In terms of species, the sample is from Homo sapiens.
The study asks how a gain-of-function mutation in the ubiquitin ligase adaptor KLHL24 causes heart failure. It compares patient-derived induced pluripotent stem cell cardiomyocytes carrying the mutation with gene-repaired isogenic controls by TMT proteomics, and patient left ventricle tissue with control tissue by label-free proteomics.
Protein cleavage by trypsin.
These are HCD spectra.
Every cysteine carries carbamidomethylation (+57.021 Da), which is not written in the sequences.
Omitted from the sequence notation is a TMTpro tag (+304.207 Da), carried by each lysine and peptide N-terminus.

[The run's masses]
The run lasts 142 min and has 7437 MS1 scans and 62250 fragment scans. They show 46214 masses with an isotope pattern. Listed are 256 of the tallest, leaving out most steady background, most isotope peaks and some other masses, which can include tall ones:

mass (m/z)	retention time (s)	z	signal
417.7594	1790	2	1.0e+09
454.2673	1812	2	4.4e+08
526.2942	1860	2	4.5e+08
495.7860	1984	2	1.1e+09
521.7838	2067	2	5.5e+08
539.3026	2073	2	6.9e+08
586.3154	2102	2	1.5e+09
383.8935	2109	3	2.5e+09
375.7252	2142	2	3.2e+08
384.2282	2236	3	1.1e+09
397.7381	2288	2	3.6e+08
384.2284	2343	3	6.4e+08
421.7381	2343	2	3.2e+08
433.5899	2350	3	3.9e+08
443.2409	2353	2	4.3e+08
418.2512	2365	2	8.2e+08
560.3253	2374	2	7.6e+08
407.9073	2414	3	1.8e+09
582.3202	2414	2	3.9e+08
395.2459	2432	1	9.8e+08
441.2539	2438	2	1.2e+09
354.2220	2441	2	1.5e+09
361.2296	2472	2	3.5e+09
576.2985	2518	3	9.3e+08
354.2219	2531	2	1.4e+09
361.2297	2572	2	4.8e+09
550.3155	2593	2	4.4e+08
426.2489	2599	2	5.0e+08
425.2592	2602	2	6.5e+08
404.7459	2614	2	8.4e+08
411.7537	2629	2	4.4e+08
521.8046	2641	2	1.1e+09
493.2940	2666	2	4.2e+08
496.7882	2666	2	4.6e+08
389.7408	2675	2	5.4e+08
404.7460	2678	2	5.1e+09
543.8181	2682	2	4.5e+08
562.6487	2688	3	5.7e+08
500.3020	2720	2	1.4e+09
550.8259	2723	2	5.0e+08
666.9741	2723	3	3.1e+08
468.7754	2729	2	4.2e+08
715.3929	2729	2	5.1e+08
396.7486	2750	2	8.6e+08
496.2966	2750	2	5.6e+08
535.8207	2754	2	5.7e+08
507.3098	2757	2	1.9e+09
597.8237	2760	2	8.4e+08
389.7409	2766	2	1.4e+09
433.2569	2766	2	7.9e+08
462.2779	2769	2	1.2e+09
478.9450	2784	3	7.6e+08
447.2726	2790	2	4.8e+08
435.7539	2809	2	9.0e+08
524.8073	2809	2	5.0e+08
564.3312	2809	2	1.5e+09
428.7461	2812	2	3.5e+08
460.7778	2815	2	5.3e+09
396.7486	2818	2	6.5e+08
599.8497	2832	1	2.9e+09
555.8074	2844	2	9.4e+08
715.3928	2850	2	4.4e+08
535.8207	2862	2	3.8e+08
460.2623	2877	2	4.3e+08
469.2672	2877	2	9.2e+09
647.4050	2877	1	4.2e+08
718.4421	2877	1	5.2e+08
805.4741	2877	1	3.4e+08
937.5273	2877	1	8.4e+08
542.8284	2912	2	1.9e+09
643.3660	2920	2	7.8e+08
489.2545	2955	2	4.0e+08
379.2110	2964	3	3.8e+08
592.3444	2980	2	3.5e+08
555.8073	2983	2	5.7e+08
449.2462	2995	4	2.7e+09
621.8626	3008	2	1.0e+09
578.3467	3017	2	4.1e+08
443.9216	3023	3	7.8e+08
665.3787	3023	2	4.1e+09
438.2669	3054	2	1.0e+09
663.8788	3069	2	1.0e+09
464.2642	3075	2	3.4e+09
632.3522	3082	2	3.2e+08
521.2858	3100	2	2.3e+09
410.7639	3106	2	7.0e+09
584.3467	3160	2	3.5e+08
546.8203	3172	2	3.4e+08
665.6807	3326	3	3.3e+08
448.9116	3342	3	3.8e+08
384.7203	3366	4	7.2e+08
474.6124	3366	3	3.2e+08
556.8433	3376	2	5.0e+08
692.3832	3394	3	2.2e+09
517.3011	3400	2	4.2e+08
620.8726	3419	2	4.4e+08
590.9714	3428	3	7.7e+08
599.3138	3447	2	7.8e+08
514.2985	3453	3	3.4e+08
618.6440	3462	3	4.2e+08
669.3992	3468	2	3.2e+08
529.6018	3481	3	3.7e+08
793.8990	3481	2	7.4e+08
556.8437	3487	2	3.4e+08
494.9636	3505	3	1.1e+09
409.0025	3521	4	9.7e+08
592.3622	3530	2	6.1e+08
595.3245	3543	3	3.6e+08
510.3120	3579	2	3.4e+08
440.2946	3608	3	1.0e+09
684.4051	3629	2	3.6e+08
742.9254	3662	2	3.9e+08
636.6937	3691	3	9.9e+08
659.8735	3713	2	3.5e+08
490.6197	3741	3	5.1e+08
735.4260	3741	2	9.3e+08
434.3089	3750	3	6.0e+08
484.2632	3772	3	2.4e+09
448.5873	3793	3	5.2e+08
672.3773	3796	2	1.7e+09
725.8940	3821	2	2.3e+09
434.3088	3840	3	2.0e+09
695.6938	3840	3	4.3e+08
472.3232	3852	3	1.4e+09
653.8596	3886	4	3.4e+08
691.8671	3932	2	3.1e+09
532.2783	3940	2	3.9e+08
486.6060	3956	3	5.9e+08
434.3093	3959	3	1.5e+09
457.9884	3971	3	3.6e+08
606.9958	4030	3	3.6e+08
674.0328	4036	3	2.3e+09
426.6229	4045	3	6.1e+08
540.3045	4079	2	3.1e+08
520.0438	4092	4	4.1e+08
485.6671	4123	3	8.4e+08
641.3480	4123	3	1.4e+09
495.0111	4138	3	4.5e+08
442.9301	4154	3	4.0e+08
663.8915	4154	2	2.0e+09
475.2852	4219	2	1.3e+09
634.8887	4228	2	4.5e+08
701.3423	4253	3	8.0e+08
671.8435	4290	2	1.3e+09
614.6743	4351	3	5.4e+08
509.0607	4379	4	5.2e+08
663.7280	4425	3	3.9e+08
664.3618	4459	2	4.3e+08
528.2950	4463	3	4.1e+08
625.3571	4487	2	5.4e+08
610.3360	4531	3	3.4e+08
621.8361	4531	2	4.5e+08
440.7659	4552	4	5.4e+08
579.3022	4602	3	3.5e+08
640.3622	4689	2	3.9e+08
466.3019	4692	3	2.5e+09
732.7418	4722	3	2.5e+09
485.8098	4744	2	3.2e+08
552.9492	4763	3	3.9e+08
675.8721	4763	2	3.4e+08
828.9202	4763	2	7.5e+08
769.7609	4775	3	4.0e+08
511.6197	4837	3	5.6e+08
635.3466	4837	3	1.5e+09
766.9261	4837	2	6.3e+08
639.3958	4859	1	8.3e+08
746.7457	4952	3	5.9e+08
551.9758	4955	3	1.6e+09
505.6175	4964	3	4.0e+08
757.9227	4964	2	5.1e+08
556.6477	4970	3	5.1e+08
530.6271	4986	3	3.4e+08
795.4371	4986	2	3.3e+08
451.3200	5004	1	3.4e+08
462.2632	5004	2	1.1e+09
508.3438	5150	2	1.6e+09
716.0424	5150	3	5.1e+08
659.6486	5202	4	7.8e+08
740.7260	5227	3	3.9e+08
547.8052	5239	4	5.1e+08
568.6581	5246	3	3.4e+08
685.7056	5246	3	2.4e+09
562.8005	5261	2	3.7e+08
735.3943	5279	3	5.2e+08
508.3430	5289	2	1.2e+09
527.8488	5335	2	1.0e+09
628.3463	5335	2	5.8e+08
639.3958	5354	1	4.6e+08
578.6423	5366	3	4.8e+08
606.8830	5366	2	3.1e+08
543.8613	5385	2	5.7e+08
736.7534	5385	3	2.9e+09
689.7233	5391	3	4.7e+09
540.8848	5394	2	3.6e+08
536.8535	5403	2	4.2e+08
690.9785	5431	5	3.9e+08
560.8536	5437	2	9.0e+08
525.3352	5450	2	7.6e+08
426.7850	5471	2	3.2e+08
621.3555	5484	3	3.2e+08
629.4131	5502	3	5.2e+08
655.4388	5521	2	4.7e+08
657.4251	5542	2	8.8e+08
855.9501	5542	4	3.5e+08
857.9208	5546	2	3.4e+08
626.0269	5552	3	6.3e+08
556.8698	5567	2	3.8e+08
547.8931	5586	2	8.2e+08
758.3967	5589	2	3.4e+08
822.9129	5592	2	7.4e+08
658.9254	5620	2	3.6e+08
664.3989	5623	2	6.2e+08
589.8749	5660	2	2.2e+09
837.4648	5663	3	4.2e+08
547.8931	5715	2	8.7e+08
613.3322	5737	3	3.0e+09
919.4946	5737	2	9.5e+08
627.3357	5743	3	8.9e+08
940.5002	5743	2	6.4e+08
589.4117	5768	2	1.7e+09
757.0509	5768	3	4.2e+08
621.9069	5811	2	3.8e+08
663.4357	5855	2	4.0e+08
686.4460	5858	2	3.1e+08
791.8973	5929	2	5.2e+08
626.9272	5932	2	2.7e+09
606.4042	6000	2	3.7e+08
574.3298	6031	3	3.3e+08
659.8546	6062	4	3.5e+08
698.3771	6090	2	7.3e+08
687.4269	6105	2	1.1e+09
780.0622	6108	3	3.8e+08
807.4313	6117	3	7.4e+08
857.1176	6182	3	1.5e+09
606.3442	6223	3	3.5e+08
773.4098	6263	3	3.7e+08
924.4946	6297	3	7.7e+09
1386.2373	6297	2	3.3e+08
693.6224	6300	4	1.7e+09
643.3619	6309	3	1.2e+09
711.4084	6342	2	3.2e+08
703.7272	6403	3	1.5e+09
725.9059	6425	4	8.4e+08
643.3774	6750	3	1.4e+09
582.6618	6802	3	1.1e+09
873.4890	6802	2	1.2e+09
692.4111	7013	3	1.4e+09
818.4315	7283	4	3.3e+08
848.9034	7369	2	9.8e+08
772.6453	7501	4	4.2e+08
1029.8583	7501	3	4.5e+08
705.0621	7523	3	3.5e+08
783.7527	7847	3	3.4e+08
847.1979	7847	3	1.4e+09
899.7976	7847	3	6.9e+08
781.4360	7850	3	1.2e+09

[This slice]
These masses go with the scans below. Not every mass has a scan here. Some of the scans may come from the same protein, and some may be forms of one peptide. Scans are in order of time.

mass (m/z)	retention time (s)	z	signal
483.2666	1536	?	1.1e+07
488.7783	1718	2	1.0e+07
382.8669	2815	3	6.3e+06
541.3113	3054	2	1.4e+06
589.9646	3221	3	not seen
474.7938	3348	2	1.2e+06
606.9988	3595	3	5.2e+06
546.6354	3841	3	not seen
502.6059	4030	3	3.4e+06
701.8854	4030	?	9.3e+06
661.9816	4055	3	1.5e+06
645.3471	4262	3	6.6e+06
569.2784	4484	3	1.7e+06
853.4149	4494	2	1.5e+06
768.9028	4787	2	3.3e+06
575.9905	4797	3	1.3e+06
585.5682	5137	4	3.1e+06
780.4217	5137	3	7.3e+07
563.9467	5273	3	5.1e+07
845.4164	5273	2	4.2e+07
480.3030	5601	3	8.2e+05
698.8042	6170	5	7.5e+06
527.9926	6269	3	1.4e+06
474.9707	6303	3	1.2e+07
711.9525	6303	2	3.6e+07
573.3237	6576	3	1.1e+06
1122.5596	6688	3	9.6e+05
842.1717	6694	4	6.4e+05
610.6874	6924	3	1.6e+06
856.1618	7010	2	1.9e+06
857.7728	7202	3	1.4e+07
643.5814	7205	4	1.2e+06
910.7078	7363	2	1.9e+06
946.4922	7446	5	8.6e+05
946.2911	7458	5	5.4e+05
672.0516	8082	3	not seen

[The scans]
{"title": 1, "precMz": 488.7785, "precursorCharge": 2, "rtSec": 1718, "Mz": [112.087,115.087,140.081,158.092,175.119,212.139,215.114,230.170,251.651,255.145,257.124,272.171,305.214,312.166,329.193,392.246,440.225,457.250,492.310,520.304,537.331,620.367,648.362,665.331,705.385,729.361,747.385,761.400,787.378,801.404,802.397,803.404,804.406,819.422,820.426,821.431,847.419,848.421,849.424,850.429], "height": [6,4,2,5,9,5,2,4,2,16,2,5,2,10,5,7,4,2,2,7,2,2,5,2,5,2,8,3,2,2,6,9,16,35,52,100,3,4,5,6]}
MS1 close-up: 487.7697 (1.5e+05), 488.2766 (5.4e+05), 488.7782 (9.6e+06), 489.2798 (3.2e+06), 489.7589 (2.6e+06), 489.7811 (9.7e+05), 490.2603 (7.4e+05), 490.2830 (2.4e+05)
Ranked matches:
1. AGSQGPR - 95%
Source protein: RPA-related protein RADX (RADX, Q6NSI4)
Explained peaks: 175.119 y1 | 272.171 y2 | 329.193 y3 | 457.250 y4 | 520.304 b3 | 648.362 b4 | 705.385 b5 | 158.092 y1-NH3 | 255.145 y2-NH3 | 312.166 y3-NH3 | 440.225 y4-NH3 | 492.310 a3 | 620.367 a4 | 112.087 imm(R-NH3) | 305.214 tag ion

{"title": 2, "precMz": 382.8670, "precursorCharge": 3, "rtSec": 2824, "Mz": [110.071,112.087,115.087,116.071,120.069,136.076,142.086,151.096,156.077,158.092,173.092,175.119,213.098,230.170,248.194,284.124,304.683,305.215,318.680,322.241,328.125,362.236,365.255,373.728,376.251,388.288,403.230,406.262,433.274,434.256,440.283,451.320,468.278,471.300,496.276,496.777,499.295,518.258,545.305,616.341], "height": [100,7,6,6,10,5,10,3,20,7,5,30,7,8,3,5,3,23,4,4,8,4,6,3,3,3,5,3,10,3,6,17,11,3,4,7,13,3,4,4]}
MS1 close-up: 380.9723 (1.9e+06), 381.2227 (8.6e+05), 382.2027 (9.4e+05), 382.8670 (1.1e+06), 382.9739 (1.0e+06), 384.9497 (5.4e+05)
Ranked matches: not identified

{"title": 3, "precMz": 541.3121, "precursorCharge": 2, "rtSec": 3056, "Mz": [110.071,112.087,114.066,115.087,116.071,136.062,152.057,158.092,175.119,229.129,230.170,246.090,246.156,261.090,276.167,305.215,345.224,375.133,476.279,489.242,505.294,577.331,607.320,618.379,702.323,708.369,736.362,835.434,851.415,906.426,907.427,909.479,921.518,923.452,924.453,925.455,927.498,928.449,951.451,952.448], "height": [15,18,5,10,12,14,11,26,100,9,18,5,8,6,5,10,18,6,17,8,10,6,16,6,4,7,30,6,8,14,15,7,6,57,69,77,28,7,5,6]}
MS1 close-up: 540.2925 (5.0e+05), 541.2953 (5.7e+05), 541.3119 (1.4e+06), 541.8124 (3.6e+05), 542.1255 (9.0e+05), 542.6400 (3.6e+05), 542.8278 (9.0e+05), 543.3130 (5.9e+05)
Ranked matches:
1. AEISTTR - 95%
Source protein: Protein WWC2 (WWC2, Q6AWC2)
Explained peaks: 175.119 y1 | 276.167 y2 | 577.331 y5 | 505.294 b2 | 618.379 b3 | 158.092 y1-NH3 | 112.087 imm(R-NH3) | 305.215 tag ion

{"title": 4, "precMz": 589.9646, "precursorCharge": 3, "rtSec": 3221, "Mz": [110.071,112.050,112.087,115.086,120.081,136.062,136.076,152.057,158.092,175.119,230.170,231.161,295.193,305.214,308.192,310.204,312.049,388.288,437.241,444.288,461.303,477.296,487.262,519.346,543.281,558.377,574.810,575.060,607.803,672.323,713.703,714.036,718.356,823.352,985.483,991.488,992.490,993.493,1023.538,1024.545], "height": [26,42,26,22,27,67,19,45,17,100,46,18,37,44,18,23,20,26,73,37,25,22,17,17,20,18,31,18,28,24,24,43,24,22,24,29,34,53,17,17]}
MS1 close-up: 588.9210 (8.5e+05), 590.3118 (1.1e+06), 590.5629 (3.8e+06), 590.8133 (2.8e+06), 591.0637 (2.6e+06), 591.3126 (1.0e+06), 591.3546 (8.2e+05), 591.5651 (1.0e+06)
Ranked matches:
1. VGPGGSSVGSGDASSSR - 60%
Source protein: E3 ubiquitin-protein ligase TRIM41 (TRIM41, Q8WV44), if the peptide is right
Explained peaks: 175.119 y1 | 823.352 y9 | 461.303 b2 | 158.092 y1-NH3 | 112.087 imm(R-NH3) | 305.214 tag ion

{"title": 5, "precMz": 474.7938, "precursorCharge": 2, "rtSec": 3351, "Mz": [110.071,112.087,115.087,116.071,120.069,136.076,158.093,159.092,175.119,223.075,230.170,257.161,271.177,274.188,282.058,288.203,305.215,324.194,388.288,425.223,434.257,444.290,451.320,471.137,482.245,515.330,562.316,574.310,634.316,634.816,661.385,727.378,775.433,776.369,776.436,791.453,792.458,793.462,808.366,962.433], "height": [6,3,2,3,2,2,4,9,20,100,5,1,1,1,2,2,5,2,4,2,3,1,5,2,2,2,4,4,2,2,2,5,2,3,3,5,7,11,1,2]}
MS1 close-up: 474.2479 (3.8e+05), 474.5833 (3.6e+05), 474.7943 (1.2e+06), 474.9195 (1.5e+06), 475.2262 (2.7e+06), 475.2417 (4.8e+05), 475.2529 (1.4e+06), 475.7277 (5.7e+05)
Ranked matches: no peptide assigned

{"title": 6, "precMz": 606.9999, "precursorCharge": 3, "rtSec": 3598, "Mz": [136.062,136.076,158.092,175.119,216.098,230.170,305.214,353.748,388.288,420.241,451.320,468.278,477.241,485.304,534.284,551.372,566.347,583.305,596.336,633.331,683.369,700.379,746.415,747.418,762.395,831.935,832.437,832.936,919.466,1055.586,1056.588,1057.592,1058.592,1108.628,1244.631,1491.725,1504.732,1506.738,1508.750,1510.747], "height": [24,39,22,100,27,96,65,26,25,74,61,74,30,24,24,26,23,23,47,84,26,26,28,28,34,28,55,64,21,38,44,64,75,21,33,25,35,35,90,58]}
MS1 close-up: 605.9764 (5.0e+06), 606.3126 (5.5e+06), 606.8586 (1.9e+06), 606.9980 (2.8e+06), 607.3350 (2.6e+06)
Ranked matches:
1. DYQASEDKVR - 99%
Source protein: F-box/LRR-repeat protein 18 (FBXL18, Q96ME1)
Explained peaks: 175.119 y1 | 353.748 y3 2+ | 1108.628 y7 | 700.379 y9 2+ | 420.241 b1 | 583.305 b2 | 158.092 y1-NH3 | 683.369 a3 | 136.076 imm(Y) | 305.214 tag ion

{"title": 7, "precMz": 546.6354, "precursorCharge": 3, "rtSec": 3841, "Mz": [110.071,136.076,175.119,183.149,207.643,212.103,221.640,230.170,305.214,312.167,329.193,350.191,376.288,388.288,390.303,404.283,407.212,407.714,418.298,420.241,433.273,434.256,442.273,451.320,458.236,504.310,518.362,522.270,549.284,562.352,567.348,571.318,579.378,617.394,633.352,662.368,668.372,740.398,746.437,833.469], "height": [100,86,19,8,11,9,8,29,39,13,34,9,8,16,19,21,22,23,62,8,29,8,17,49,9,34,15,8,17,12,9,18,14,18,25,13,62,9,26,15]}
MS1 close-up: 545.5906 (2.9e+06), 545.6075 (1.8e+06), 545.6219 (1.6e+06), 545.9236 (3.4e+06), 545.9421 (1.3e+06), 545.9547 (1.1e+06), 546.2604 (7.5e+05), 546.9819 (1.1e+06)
Ranked matches:
1. QALESHPLEPGR - 99%
Source protein: 1-phosphatidylinositol 4,5-bisphosphate phosphodiesterase beta-4 (PLCB4, Q15147)
Explained peaks: 175.119 y1 | 329.193 y3 | 458.236 y4 | 571.318 y5 | 668.372 y6 | 433.273 b1 | 504.310 b2 | 617.394 b3 | 746.437 b4 | 833.469 b5 | 312.167 y3-NH3 | 110.071 imm(H) | 305.214 tag ion

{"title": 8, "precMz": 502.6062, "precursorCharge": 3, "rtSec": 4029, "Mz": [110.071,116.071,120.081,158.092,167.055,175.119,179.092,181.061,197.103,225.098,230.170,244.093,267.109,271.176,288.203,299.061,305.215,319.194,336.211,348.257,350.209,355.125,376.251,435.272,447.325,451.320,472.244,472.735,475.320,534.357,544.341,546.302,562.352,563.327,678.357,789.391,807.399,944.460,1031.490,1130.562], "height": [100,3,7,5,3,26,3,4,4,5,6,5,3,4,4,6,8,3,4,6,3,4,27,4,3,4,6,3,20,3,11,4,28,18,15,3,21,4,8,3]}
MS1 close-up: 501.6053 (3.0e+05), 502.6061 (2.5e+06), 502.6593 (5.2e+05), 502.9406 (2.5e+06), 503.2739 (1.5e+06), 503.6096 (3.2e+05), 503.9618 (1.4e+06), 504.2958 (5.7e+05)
Ranked matches:
1. AVSHEDQFLR - 99%
Source protein: Disintegrin and metalloproteinase domain-containing protein 10 (ADAM10, O14672)
Explained peaks: 175.119 y1 | 288.203 y2 | 435.272 y3 | 563.327 y4 | 678.357 y5 | 807.399 y6 | 944.460 y7 | 472.735 y7 2+ | 1031.490 y8 | 1130.562 y9 | 376.251 b1 | 475.320 b2 | 562.352 b3 | 350.209 b4 2+ | 472.244 b6 2+ | 158.092 y1-NH3 | 271.176 y2-NH3 | 546.302 y4-NH3 | 789.391 y6-H2O | 544.341 b3-H2O | 348.257 a1 | 447.325 a2 | 534.357 a3 | 197.103 internal SH-CO | 225.098 internal SH | 244.093 internal DQ | 267.109 internal HE | 110.071 imm(H) | 120.081 imm(F) | 305.215 tag ion

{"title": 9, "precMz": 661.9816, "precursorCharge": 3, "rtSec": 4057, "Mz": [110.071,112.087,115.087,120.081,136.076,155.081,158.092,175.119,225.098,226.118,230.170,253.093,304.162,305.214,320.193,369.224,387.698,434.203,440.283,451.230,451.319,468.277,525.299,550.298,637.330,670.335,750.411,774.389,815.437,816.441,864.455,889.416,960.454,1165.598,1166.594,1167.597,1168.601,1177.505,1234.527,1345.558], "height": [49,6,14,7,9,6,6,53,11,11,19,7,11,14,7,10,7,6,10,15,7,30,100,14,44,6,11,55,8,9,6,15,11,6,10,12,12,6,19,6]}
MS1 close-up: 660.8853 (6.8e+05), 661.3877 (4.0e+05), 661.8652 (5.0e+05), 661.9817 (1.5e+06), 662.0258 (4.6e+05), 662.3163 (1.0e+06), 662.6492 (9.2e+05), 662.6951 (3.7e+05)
Ranked matches:
1. YGPQGGCADHSVFER - 99%
Source protein: Disintegrin and metalloproteinase domain-containing protein 10 (ADAM10, O14672)
Explained peaks: 175.119 y1 | 304.162 y2 | 451.230 y3 | 226.118 y3 2+ | 550.298 y4 | 637.330 y5 | 774.389 y6 | 387.698 y6 2+ | 889.416 y7 | 960.454 y8 | 1177.505 y10 | 1234.527 y11 | 468.277 b1 | 525.299 b2 | 750.411 b4 | 864.455 b6 | 158.092 y1-NH3 | 434.203 y3-NH3 | 1345.558 y12-NH3 | 440.283 a1 | 155.081 internal GP | 225.098 internal HS | 253.093 internal DH | 110.071 imm(H) | 112.087 imm(R-NH3) | 120.081 imm(F) | 136.076 imm(Y) | 305.214 tag ion

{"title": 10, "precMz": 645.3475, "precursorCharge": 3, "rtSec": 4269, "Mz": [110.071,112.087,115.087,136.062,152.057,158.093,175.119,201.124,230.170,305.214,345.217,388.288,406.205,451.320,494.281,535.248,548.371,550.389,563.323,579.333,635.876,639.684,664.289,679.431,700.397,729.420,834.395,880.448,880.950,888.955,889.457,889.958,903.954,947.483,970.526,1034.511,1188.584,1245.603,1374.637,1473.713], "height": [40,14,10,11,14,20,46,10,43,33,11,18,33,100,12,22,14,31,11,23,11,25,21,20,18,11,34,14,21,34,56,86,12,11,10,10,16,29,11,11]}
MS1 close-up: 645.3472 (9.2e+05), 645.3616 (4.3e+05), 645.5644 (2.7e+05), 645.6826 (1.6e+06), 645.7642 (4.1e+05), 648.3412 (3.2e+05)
Ranked matches:
1. RVEGPGSLGLEESGSR - 99%
Source protein: Nuclear inhibitor of protein phosphatase 1 (PPP1R8, Q12972)
Explained peaks: 175.119 y1 | 406.205 y4 | 535.248 y5 | 664.289 y6 | 834.395 y8 | 947.483 y9 | 1034.511 y10 | 1188.584 y12 | 1245.603 y13 | 1374.637 y14 | 1473.713 y15 | 345.217 b3 2+ | 494.281 b7 2+ | 579.333 b9 2+ | 635.876 b10 2+ | 700.397 b11 2+ | 158.093 y1-NH3 | 729.420 b4-NH3 | 970.526 b7-NH3 | 201.124 internal SL | 112.087 imm(R-NH3) | 305.214 tag ion

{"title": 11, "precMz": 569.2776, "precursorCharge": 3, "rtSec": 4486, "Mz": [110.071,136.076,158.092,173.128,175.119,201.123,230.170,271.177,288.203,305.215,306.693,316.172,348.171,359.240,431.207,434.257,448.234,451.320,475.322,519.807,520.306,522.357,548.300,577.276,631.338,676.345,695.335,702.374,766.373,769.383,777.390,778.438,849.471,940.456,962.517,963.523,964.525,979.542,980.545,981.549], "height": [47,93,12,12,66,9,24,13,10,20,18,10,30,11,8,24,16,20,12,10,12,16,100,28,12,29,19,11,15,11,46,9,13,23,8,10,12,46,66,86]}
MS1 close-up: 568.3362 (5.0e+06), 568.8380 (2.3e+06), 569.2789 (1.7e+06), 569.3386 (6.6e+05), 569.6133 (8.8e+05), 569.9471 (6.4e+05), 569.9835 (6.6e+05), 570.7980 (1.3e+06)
Ranked matches:
1. ENM(+15.99)AYTVECLR - 99%
Source protein: Cytochrome b-c1 complex subunit 2, mitochondrial (UQCRC2, P22695)
Explained peaks: 175.119 y1 | 288.203 y2 | 448.234 y3 | 577.276 y4 | 676.345 y5 | 777.390 y6 | 940.456 y7 | 434.257 b1 | 548.300 b2 | 695.335 b3 | 766.373 b4 | 158.092 y1-NH3 | 271.177 y2-NH3 | 431.207 y3-NH3 | 631.338 b3-CH4SO | 702.374 b4-CH4SO | 520.306 a2 | 173.128 internal TV-CO | 201.123 internal TV | 136.076 imm(Y) | 305.215 tag ion

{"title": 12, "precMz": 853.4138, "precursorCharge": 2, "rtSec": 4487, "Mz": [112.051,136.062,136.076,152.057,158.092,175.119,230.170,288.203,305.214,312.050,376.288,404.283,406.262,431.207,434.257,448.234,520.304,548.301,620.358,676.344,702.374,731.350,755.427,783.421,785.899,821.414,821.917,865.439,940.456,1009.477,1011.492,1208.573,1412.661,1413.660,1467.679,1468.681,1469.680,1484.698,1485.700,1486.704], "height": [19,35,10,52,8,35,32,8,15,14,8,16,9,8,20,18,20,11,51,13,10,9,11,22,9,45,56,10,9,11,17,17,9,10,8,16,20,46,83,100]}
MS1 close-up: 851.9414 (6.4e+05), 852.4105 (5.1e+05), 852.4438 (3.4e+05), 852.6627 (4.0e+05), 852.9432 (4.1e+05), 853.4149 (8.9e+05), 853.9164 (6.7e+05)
Same neutral mass as scan 11, at another charge and at about the same time. Shared peaks include scan 11's b1, b2, y1, y2, y3, y5 and y7.
Ranked matches:
1. ENM(+15.99)AYTVECLR - 99%
Source protein: Cytochrome b-c1 complex subunit 2, mitochondrial (UQCRC2, P22695)
Explained peaks: 175.119 y1 | 288.203 y2 | 448.234 y3 | 676.344 y5 | 940.456 y7 | 1011.492 y8 | 434.257 b1 | 548.301 b2 | 158.092 y1-NH3 | 431.207 y3-NH3 | 1208.573 y10-CH4SO | 702.374 b4-CH4SO | 865.439 b5-CH4SO | 406.262 a1 | 520.304 a2 | 821.414 p-CH4SO 2+ | 136.076 imm(Y) | 305.214 tag ion | 821.917 p-CH4SO 2+ 13C

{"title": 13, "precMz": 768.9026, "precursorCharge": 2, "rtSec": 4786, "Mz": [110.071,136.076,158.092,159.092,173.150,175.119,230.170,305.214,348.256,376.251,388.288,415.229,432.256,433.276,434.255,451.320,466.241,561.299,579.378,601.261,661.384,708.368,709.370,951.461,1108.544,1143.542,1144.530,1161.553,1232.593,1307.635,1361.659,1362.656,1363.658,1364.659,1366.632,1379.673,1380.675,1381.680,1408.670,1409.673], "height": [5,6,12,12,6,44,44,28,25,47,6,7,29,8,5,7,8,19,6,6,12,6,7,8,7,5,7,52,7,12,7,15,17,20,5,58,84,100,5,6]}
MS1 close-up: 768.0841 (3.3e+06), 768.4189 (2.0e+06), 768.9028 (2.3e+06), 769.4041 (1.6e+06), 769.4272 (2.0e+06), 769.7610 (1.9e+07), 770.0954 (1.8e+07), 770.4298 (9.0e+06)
Ranked matches:
1. APSTWEESGLR - 99%
Source protein: rRNA methyltransferase 3, mitochondrial (MRM3, Q9HC36)
Explained peaks: 175.119 y1 | 432.256 y4 | 561.299 y5 | 1161.553 y10 | 376.251 b1 | 661.384 b4 | 158.092 y1-NH3 | 415.229 y4-NH3 | 1143.542 y10-H2O | 1144.530 y10-NH3 | 348.256 a1 | 601.261 internal PSTWE | 159.092 imm(W) | 305.214 tag ion

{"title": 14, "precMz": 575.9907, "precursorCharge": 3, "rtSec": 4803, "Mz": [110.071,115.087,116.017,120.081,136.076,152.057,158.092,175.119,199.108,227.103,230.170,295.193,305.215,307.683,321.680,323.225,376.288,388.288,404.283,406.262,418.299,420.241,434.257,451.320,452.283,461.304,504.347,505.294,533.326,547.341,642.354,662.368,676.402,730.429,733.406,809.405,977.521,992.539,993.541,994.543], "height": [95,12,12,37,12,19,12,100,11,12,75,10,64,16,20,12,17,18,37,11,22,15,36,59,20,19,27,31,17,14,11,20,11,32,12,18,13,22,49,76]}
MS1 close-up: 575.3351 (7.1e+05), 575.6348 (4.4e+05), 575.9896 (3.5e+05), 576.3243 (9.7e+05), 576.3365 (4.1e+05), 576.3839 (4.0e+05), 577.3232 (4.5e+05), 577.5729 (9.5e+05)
Ranked matches:
1. EAHLNVQQIVDR - 90%
Source protein: Centrosomal protein of 290 kDa (CEP290, O15078)
Explained peaks: 175.119 y1 | 434.257 b1 | 505.294 b2 | 642.354 b3 | 321.680 b3 2+ | 158.092 y1-NH3 | 420.241 y7-H2O 2+ | 406.262 a1 | 110.071 imm(H) | 305.215 tag ion

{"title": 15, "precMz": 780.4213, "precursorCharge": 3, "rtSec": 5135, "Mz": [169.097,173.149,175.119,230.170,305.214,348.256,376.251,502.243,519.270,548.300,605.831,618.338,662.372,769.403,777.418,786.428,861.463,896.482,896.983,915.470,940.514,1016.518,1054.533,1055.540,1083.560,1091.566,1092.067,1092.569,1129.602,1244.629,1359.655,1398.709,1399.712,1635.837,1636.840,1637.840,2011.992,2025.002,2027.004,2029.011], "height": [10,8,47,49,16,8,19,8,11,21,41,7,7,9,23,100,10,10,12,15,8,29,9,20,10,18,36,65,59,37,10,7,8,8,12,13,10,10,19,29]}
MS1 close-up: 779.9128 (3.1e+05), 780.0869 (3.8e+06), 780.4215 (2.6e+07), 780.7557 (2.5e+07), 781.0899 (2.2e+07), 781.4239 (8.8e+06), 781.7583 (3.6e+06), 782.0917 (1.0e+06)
Ranked matches:
1. AGDKDDITEPAVCALR - 99%
Source protein: Junction plakoglobin (JUP, P14923)
Explained peaks: 175.119 y1 | 519.270 y4 | 618.338 y5 | 786.428 y7 | 915.470 y8 | 1016.518 y9 | 1129.602 y10 | 1244.629 y11 | 1359.655 y12 | 896.482 y13 2+ | 376.251 b1 | 548.300 b3 | 605.831 b6 2+ | 662.372 b7 2+ | 777.418 b9 2+ | 861.463 b11 2+ | 502.243 y4-NH3 | 769.403 y7-NH3 | 348.256 a1 | 169.097 internal PA | 305.214 tag ion | 896.983 y13 2+ 13C

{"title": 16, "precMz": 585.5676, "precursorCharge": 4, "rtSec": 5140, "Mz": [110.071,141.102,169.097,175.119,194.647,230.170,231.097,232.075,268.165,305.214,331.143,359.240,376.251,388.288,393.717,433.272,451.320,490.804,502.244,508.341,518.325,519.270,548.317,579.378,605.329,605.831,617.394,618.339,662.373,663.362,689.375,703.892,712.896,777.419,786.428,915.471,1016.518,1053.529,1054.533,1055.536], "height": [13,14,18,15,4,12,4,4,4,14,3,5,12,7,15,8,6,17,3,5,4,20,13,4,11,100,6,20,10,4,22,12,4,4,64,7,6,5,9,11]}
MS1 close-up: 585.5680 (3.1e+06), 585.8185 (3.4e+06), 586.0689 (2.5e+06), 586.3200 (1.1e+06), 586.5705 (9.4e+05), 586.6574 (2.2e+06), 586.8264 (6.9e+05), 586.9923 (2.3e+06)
The same neutral mass as scan 15, in a different charge state and at about the same time. Shared peaks include that scan's b7 2+, b9 2+, y1, y4, y5, y7, y8 and y9.
Ranked matches:
1. AGDKDDITEPAVCALR - 99%
Source protein: Junction plakoglobin (JUP, P14923)
Explained peaks: 175.119 y1 | 359.240 y3 | 519.270 y4 | 618.339 y5 | 689.375 y6 | 786.428 y7 | 393.717 y7 2+ | 915.471 y8 | 1016.518 y9 | 376.251 b1 | 433.272 b2 | 490.804 b4 2+ | 548.317 b5 2+ | 605.831 b6 2+ | 662.373 b7 2+ | 712.896 b8 2+ | 777.419 b9 2+ | 502.244 y4-NH3 | 703.892 b8-H2O 2+ | 141.102 internal PA-CO | 169.097 internal PA | 231.097 internal TE | 232.075 internal CA | 268.165 internal PAV | 331.143 internal AVC | 663.362 internal DKD | 305.214 tag ion

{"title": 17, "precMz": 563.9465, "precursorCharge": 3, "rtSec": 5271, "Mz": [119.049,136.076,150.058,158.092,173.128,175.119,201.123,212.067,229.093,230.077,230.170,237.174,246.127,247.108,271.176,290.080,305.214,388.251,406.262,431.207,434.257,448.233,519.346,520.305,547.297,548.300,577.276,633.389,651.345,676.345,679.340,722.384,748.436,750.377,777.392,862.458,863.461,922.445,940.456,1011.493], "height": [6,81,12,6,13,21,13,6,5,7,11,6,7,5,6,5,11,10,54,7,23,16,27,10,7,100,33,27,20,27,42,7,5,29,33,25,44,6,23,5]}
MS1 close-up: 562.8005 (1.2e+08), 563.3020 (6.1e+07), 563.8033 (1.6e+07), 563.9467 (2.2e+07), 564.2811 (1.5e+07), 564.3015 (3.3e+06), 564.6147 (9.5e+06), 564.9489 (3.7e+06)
Compared with scan 11, the neutral mass is about 15.99 Da lighter. Shared peaks include that scan's b1, b2, y1, y3, y4, y5, y6 and y7. Shifted by that mass: scan 11's b3 to 679.340, b4 to 750.377.
Ranked matches:
1. ENMAYTVECLR - 99%
Source protein: Cytochrome b-c1 complex subunit 2, mitochondrial (UQCRC2, P22695)
Explained peaks: 175.119 y1 | 448.233 y3 | 577.276 y4 | 676.345 y5 | 777.392 y6 | 940.456 y7 | 1011.493 y8 | 434.257 b1 | 548.300 b2 | 679.340 b3 | 750.377 b4 | 158.092 y1-NH3 | 271.176 y2-NH3 | 431.207 y3-NH3 | 922.445 y7-H2O | 406.262 a1 | 520.305 a2 | 651.345 a3 | 722.384 a4 | 173.128 internal TV-CO | 201.123 internal TV | 290.080 internal EC | 136.076 imm(Y) | 305.214 tag ion

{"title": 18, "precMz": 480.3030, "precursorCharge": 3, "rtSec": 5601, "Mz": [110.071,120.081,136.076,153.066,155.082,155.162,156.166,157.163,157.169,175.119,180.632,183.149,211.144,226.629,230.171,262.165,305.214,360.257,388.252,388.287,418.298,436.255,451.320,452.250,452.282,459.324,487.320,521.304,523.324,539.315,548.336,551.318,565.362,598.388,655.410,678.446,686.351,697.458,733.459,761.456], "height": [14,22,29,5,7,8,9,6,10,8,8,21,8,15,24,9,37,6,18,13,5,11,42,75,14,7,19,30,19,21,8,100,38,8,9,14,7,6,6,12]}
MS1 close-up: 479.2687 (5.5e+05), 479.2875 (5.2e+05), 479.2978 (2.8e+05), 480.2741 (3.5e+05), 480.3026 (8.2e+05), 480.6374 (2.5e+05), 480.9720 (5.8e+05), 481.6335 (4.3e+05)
Ranked matches:
1. M(+15.99)VPLLNK - 99%
Source protein: Junction plakoglobin (JUP, P14923)
Explained peaks: 451.320 y1 | 565.362 y2 | 678.446 y3 | 452.250 b1 | 551.318 b2 | 761.456 b4 | 548.336 y2-NH3 | 487.320 b2-CH4SO | 697.458 b4-CH4SO | 523.324 a2 | 733.459 a4 | 183.149 internal PL-CO | 211.144 internal PL | 305.214 tag ion

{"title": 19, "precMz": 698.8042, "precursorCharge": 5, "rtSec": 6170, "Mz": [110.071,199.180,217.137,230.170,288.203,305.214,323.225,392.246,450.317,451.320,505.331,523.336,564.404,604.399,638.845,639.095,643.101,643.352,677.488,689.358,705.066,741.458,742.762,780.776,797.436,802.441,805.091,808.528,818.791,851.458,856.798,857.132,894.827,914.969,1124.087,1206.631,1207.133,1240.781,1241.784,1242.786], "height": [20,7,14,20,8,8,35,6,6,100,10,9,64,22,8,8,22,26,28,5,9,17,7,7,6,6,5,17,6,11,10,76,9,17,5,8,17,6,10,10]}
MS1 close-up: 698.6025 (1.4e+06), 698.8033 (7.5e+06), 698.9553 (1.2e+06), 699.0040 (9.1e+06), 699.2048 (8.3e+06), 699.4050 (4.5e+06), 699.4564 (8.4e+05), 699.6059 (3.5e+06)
Ranked matches: no peptide assigned

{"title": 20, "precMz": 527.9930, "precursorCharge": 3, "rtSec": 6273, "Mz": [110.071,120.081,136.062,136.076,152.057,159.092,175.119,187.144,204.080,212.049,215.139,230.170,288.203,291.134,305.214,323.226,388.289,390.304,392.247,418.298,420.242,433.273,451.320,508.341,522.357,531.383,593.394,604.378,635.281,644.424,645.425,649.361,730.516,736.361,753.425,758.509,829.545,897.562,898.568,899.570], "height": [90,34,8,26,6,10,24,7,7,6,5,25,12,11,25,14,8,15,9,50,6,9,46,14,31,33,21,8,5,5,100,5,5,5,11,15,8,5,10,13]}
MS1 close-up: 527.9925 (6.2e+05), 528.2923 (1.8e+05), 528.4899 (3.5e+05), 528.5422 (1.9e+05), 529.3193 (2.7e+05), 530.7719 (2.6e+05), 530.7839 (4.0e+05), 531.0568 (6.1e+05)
Ranked matches:
1. LLNIACAAK - 99%
Source protein: Rap guanine nucleotide exchange factor 2 (RAPGEF2, Q9Y4G8) (or a close relative)
Explained peaks: 451.320 y1 | 522.357 y2 | 593.394 y3 | 753.425 y4 | 418.298 b1 | 531.383 b2 | 645.425 b3 | 758.509 b4 | 829.545 b5 | 390.304 a1 | 730.516 a4 | 305.214 tag ion

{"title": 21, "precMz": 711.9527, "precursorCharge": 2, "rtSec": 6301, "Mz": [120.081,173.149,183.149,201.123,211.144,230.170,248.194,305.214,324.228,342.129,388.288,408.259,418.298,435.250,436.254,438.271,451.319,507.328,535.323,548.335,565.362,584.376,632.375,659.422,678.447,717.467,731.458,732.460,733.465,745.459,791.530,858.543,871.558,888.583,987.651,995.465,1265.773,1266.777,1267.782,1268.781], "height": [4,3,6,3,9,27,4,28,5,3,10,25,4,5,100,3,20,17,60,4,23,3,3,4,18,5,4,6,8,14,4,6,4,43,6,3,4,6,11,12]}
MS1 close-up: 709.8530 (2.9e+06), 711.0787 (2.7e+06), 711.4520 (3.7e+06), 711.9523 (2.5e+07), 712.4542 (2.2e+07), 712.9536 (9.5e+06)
Compared with scan 18, the neutral mass is about 16.00 Da lighter. Recurring here: scan 18's y1, y2 and y3. Shifted by that mass: scan 18's b1 to 436.254, b2 to 535.323, b4 to 745.459.
Ranked matches:
1. MVPLLNK - 99%
Source protein: Junction plakoglobin (JUP, P14923)
Explained peaks: 451.319 y1 | 565.362 y2 | 678.447 y3 | 791.530 y4 | 888.583 y5 | 987.651 y6 | 436.254 b1 | 535.323 b2 | 632.375 b3 | 745.459 b4 | 858.543 b5 | 548.335 y2-NH3 | 871.558 y5-NH3 | 408.259 a1 | 507.328 a2 | 717.467 a4 | 183.149 internal PL-CO | 211.144 internal PL | 324.228 internal PLL | 438.271 internal PLLN | 305.214 tag ion

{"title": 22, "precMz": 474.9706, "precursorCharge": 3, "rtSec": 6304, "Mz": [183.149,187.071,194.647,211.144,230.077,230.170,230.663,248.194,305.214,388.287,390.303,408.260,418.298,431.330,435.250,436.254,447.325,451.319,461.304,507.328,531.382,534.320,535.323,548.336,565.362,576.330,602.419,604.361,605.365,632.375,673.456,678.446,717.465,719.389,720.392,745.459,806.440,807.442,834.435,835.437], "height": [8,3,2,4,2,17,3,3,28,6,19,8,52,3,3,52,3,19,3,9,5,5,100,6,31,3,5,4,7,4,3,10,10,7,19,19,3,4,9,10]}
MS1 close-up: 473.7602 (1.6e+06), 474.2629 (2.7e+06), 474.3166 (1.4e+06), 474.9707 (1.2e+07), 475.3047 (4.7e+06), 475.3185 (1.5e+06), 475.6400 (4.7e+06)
The same neutral mass as scan 21, in a different charge state and at about the same time. Shared peaks include that scan's b1, b2, b3, b4, y1, y2 and y3.
Ranked matches:
1. MVPLLNK - 99%
Source protein: Junction plakoglobin (JUP, P14923)
Explained peaks: 451.319 y1 | 565.362 y2 | 678.446 y3 | 436.254 b1 | 535.323 b2 | 632.375 b3 | 745.459 b4 | 548.336 y2-NH3 | 408.260 a1 | 507.328 a2 | 717.465 a4 | 183.149 internal PL-CO | 211.144 internal PL | 305.214 tag ion

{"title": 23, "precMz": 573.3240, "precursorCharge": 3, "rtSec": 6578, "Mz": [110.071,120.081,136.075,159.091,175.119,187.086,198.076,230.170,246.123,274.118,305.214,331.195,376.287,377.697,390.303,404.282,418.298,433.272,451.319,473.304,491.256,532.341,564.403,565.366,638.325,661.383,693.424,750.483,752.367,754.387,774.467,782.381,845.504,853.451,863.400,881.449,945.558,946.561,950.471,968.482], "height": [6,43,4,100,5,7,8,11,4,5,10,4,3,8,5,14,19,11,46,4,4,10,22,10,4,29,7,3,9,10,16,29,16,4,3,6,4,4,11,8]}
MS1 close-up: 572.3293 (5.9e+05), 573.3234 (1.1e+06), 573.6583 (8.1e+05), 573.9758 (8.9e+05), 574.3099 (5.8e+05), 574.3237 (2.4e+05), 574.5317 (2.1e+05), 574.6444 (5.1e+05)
Ranked matches:
1. QVEILNAQQQSR - 90%
Source protein: Centrosomal protein of 290 kDa (CEP290, O15078)
Explained peaks: 175.119 y1 | 433.272 b1 | 532.341 b2 | 661.383 b3 | 774.467 b4 | 305.214 tag ion
Probably mixed in: IFQFQNFTNTR [z=3] - 491.256 y4 | 565.366 b2 | 638.325 y5 | 693.424 b3 | 752.367 y6

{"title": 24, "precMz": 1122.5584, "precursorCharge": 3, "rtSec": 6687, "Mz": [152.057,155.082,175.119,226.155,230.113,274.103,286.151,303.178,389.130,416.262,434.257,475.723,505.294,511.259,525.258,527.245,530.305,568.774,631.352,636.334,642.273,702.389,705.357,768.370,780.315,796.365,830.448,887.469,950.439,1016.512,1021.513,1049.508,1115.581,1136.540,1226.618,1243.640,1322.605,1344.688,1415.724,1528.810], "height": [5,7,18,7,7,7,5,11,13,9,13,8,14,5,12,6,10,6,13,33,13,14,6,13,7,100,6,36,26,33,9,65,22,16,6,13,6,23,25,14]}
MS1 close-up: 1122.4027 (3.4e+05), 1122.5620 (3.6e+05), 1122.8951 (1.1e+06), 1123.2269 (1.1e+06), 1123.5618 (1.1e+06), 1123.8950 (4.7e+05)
Ranked matches:
1. EAMCPGVSGEDSSLLLATQVEGQATNLQR - 99%
Source protein: Junction plakoglobin (JUP, P14923)
Explained peaks: 175.119 y1 | 303.178 y2 | 416.262 y3 | 530.305 y4 | 631.352 y5 | 702.389 y6 | 830.448 y7 | 887.469 y8 | 1016.512 y9 | 1115.581 y10 | 1243.640 y11 | 1344.688 y12 | 1415.724 y13 | 1528.810 y14 | 434.257 b1 | 505.294 b2 | 636.334 b3 | 796.365 b4 | 950.439 b6 | 1049.508 b7 | 1136.540 b8 | 1322.605 b10 | 286.151 y2-NH3 | 1226.618 y11-NH3 | 768.370 a4 | 1021.513 a7 | 155.082 internal PG | 230.113 internal TQ | 274.103 internal SGE | 389.130 internal MCP | 527.245 internal PGVSGE

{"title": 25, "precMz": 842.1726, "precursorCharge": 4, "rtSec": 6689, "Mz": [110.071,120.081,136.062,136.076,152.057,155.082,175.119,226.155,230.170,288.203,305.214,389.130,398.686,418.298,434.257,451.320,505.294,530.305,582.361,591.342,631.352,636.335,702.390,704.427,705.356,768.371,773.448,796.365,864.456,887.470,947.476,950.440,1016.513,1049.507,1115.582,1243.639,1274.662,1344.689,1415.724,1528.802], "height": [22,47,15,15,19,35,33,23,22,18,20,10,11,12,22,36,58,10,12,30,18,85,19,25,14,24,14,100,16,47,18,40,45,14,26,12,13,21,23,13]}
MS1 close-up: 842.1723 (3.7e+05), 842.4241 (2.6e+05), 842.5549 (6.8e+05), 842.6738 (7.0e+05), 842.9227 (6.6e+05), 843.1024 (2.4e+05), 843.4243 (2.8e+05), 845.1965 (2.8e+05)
Same neutral mass as scan 24, in a different charge state and at about the same time. Shared peaks include that scan's y6, y8, y9, y10, y11, y12, y13 and y14.
Ranked matches:
1. EAMCPGVSGEDSSLLLATQVEGQATNLQR - 99%
Source protein: Junction plakoglobin (JUP, P14923)
Explained peaks: 175.119 y1 | 530.305 y4 | 631.352 y5 | 702.390 y6 | 887.470 y8 | 1016.513 y9 | 1115.582 y10 | 1243.639 y11 | 1344.689 y12 | 1415.724 y13 | 1528.802 y14 | 434.257 b1 | 505.294 b2 | 636.335 b3 | 796.365 b4 | 950.440 b6 | 1049.507 b7 | 768.371 a4 | 155.082 internal PG | 389.130 internal MCP | 305.214 tag ion

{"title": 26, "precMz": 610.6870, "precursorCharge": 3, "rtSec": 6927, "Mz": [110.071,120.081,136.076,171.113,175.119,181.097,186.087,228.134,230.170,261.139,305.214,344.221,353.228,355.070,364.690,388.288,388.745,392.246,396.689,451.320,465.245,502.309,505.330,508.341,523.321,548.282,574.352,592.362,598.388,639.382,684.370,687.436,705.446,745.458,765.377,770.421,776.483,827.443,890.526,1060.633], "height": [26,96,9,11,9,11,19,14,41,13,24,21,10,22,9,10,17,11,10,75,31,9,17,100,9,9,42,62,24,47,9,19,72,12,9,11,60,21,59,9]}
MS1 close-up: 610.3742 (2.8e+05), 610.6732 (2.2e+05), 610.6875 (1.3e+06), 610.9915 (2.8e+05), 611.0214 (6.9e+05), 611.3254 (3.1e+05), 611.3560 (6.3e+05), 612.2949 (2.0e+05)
Ranked matches:
1. SLSLANLGMMGK - 99%
Source protein: F-box/LRR-repeat protein 18 (FBXL18, Q96ME1)
Explained peaks: 451.320 y1 | 508.341 y2 | 639.382 y3 | 770.421 y4 | 827.443 y5 | 392.246 b1 | 505.330 b2 | 592.362 b3 | 705.446 b4 | 776.483 b5 | 890.526 b6 | 1060.633 b8 | 574.352 b3-H2O | 687.436 b4-H2O | 171.113 internal LG | 186.087 internal AN | 228.134 internal NL | 305.214 tag ion

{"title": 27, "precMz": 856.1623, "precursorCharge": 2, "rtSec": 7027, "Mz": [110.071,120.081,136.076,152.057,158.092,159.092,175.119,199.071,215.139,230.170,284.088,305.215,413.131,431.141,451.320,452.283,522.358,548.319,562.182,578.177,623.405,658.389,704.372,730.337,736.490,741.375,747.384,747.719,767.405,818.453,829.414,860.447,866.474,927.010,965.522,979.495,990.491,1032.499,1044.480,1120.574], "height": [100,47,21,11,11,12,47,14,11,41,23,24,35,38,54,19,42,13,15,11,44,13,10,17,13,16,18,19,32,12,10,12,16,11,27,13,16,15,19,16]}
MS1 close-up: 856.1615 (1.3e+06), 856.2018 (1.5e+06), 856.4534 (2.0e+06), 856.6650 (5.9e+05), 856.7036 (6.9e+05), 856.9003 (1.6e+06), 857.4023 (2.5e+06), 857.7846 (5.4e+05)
Ranked matches: not identified

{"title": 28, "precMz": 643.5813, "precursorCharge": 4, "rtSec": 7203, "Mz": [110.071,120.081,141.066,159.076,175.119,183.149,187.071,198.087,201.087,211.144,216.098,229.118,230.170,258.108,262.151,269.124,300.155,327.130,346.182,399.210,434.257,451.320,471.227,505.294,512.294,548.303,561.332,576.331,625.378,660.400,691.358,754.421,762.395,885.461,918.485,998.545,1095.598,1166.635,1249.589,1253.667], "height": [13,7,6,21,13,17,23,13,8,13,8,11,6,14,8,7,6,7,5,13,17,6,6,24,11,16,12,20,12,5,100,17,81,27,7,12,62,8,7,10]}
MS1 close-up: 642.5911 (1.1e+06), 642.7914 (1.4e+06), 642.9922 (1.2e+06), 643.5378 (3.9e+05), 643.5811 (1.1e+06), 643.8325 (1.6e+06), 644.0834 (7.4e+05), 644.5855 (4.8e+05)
Ranked matches:
1. EAADAIDAEGASAPLMELLHSR - 99%
Source protein: Junction plakoglobin (JUP, P14923)
Explained peaks: 175.119 y1 | 262.151 y2 | 399.210 y3 | 512.294 y4 | 625.378 y5 | 754.421 y6 | 885.461 y7 | 998.545 y8 | 1095.598 y9 | 548.303 y9 2+ | 1166.635 y10 | 1253.667 y11 | 434.257 b1 | 505.294 b2 | 576.331 b3 | 691.358 b4 | 762.395 b5 | 141.066 internal AS-H2O | 159.076 internal AS | 183.149 internal PL-CO | 187.071 internal AD | 198.087 internal GAS-H2O | 201.087 internal AE | 211.144 internal PL | 216.098 internal GAS | 229.118 internal ID | 258.108 internal AAD | 300.155 internal DAI | 471.227 internal PLME | 110.071 imm(H)

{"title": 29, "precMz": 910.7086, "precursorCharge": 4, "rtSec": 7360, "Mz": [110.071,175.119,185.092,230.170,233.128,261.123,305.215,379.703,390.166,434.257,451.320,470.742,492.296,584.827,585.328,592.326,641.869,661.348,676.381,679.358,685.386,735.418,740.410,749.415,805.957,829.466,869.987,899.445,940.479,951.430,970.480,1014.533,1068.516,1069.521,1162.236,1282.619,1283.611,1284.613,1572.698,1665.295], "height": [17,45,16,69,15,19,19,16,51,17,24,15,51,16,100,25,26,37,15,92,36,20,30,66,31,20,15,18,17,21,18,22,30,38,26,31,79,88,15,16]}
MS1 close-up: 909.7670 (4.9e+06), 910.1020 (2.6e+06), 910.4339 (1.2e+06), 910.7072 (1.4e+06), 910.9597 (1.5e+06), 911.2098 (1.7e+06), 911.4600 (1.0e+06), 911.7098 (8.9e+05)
Ranked matches:
1. SSVEMYRQVLLAGCRCVELDCWDGK - 60%
Source protein: 1-phosphatidylinositol 4,5-bisphosphate phosphodiesterase beta-4 (PLCB4, Q15147), if the peptide is right
Explained peaks: 451.320 y1 | 749.415 b10 2+ | 805.957 b11 2+ | 869.987 b13 2+ | 740.410 b10-H2O 2+

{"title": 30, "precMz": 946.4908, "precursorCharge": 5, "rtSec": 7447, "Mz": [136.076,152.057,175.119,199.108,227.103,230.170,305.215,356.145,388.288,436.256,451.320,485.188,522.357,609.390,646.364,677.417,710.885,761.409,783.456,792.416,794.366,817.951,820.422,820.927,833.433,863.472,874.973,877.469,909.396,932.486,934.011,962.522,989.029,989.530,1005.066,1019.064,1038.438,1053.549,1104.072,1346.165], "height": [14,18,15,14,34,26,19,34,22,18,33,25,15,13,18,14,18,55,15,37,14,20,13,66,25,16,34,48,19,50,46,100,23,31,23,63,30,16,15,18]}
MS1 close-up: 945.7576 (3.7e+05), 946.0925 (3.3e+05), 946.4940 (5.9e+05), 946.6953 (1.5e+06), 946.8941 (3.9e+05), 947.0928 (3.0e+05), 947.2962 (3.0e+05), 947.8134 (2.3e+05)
Ranked matches:
1. MGGEDDELKGLLGLPEEETELDNLTEFNTAHNKR isolated at M+1 - 99%
Source protein: Nuclear inhibitor of protein phosphatase 1 (PPP1R8, Q12972)
Explained peaks: 175.119 y1 | 646.364 y8 2+ | 710.885 y9 2+ | 761.409 y10 2+ | 817.951 y11 2+ | 874.973 y12 2+ | 932.486 y13 2+ | 989.029 y14 2+ | 1053.549 y15 2+ | 1104.072 y16 2+ | 1346.165 y20 2+ | 436.256 b1 | 794.366 b5 | 909.396 b6 | 1038.438 b7 | 792.416 b9 2+ | 820.927 b10 2+ | 877.469 b11 2+ | 934.011 b12 2+ | 962.522 b13 2+ | 1019.064 b14 2+ | 199.108 internal PE-CO | 227.103 internal PE | 356.145 internal PEE | 485.188 internal PEEE | 305.215 tag ion | 989.530 y14 2+ 13C

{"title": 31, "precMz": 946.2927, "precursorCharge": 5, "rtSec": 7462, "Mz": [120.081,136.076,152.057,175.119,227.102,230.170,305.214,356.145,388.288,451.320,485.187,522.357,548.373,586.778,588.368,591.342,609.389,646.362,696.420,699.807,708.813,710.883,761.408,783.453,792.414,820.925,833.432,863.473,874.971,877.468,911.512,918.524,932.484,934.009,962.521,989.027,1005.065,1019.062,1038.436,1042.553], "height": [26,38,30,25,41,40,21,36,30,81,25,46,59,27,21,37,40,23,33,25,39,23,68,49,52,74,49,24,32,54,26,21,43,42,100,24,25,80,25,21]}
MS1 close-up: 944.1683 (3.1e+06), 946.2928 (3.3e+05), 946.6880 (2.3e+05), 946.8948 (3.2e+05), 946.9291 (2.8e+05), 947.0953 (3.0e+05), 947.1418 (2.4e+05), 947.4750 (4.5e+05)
Ranked matches:
1. MGGEDDELKGLLGLPEEETELDNLTEFNTAHNKR - 90%
Source protein: Nuclear inhibitor of protein phosphatase 1 (PPP1R8, Q12972)
Explained peaks: 175.119 y1 | 646.362 y8 2+ | 710.883 y9 2+ | 761.408 y10 2+ | 874.971 y12 2+ | 932.484 y13 2+ | 989.027 y14 2+ | 1038.436 b7 | 792.414 b9 2+ | 820.925 b10 2+ | 877.468 b11 2+ | 934.009 b12 2+ | 962.521 b13 2+ | 1019.062 b14 2+ | 227.102 internal PE | 356.145 internal PEE | 485.187 internal PEEE | 120.081 imm(F) | 305.214 tag ion

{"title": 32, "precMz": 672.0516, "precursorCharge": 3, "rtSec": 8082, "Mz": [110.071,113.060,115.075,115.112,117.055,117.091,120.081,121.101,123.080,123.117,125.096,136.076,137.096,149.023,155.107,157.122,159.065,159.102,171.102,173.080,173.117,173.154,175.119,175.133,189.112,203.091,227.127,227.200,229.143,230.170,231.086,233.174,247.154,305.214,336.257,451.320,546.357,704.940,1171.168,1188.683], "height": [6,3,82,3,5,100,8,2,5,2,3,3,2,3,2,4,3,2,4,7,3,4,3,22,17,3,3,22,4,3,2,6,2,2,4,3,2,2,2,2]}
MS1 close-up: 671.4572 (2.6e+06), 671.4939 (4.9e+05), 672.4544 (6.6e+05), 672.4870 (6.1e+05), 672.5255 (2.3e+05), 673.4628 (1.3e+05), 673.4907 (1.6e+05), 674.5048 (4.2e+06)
Ranked matches: no peptide assigned

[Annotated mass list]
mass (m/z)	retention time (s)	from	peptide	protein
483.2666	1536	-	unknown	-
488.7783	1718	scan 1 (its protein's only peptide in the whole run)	AGSQGPR	RADX (rests on one peptide)
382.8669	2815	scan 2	unknown	-
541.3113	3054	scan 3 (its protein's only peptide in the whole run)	AEISTTR	WWC2 (rests on one peptide)
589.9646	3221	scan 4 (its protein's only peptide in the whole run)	VGPGGSSVGSGDASSSR (uncertain)	TRIM41, if the peptide is right (rests on one peptide)
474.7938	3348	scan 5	unknown	-
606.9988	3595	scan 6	DYQASEDKVR	FBXL18
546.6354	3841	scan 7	QALESHPLEPGR	PLCB4
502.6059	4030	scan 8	AVSHEDQFLR	ADAM10
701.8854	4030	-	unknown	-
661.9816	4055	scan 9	YGPQGGCADHSVFER	ADAM10
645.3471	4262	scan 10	RVEGPGSLGLEESGSR	PPP1R8
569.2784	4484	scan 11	ENM(+15.99)AYTVECLR	UQCRC2
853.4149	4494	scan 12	ENM(+15.99)AYTVECLR	UQCRC2
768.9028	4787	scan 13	APSTWEESGLR	MRM3
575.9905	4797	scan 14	EAHLNVQQIVDR	CEP290
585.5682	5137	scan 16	AGDKDDITEPAVCALR	JUP
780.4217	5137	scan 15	AGDKDDITEPAVCALR	JUP
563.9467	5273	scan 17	ENMAYTVECLR	UQCRC2
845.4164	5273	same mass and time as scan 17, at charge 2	ENMAYTVECLR	UQCRC2
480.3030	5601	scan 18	M(+15.99)VPLLNK	JUP
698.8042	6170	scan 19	unknown	-
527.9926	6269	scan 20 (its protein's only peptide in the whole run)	LLNIACAAK	RAPGEF2 (or a close relative) (rests on one peptide)
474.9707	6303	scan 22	MVPLLNK	JUP
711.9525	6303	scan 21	MVPLLNK	JUP
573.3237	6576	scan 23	QVEILNAQQQSR	CEP290
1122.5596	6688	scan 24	EAMCPGVSGEDSSLLLATQVEGQATNLQR	JUP
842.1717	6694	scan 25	EAMCPGVSGEDSSLLLATQVEGQATNLQR	JUP
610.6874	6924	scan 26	SLSLANLGMMGK	FBXL18
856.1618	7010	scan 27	unknown	-
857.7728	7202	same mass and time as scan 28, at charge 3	EAADAIDAEGASAPLMELLHSR	JUP
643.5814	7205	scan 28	EAADAIDAEGASAPLMELLHSR	JUP
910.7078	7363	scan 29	SSVEMYRQVLLAGCRCVELDCWDGK (uncertain)	PLCB4, if the peptide is right
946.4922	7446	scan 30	MGGEDDELKGLLGLPEEETELDNLTEFNTAHNKR isolated at M+1	PPP1R8
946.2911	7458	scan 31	MGGEDDELKGLLGLPEEETELDNLTEFNTAHNKR	PPP1R8
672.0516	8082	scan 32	unknown	-

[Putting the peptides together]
- Scans 6 and 26: 2 peptides of F-box/LRR-repeat protein 18 (FBXL18, Q96ME1). These scans cover residues 77-86 and 562-573 of its 718 residues.
- Scans 8 and 9: 2 peptides of Disintegrin and metalloproteinase domain-containing protein 10 (ADAM10, O14672). These scans cover residues 52-61 and 167-181 of its 748 residues.
- Scans 10, 30 and 31: 2 peptides of Nuclear inhibitor of protein phosphatase 1 (PPP1R8, Q12972). These scans cover residues 143-176 and 237-252 of its 351 residues.
- Scans 14 and 23: 2 peptides of Centrosomal protein of 290 kDa (CEP290, O15078). These scans cover residues 1165-1176 and 1771-1782 of its 2479 residues.
- Scans 15, 16, 18, 21, 22, 24, 25 and 28: 4 peptides of Junction plakoglobin (JUP, P14923). These scans cover residues 87-115, 273-279, 445-460 and 616-637 of its 745 residues.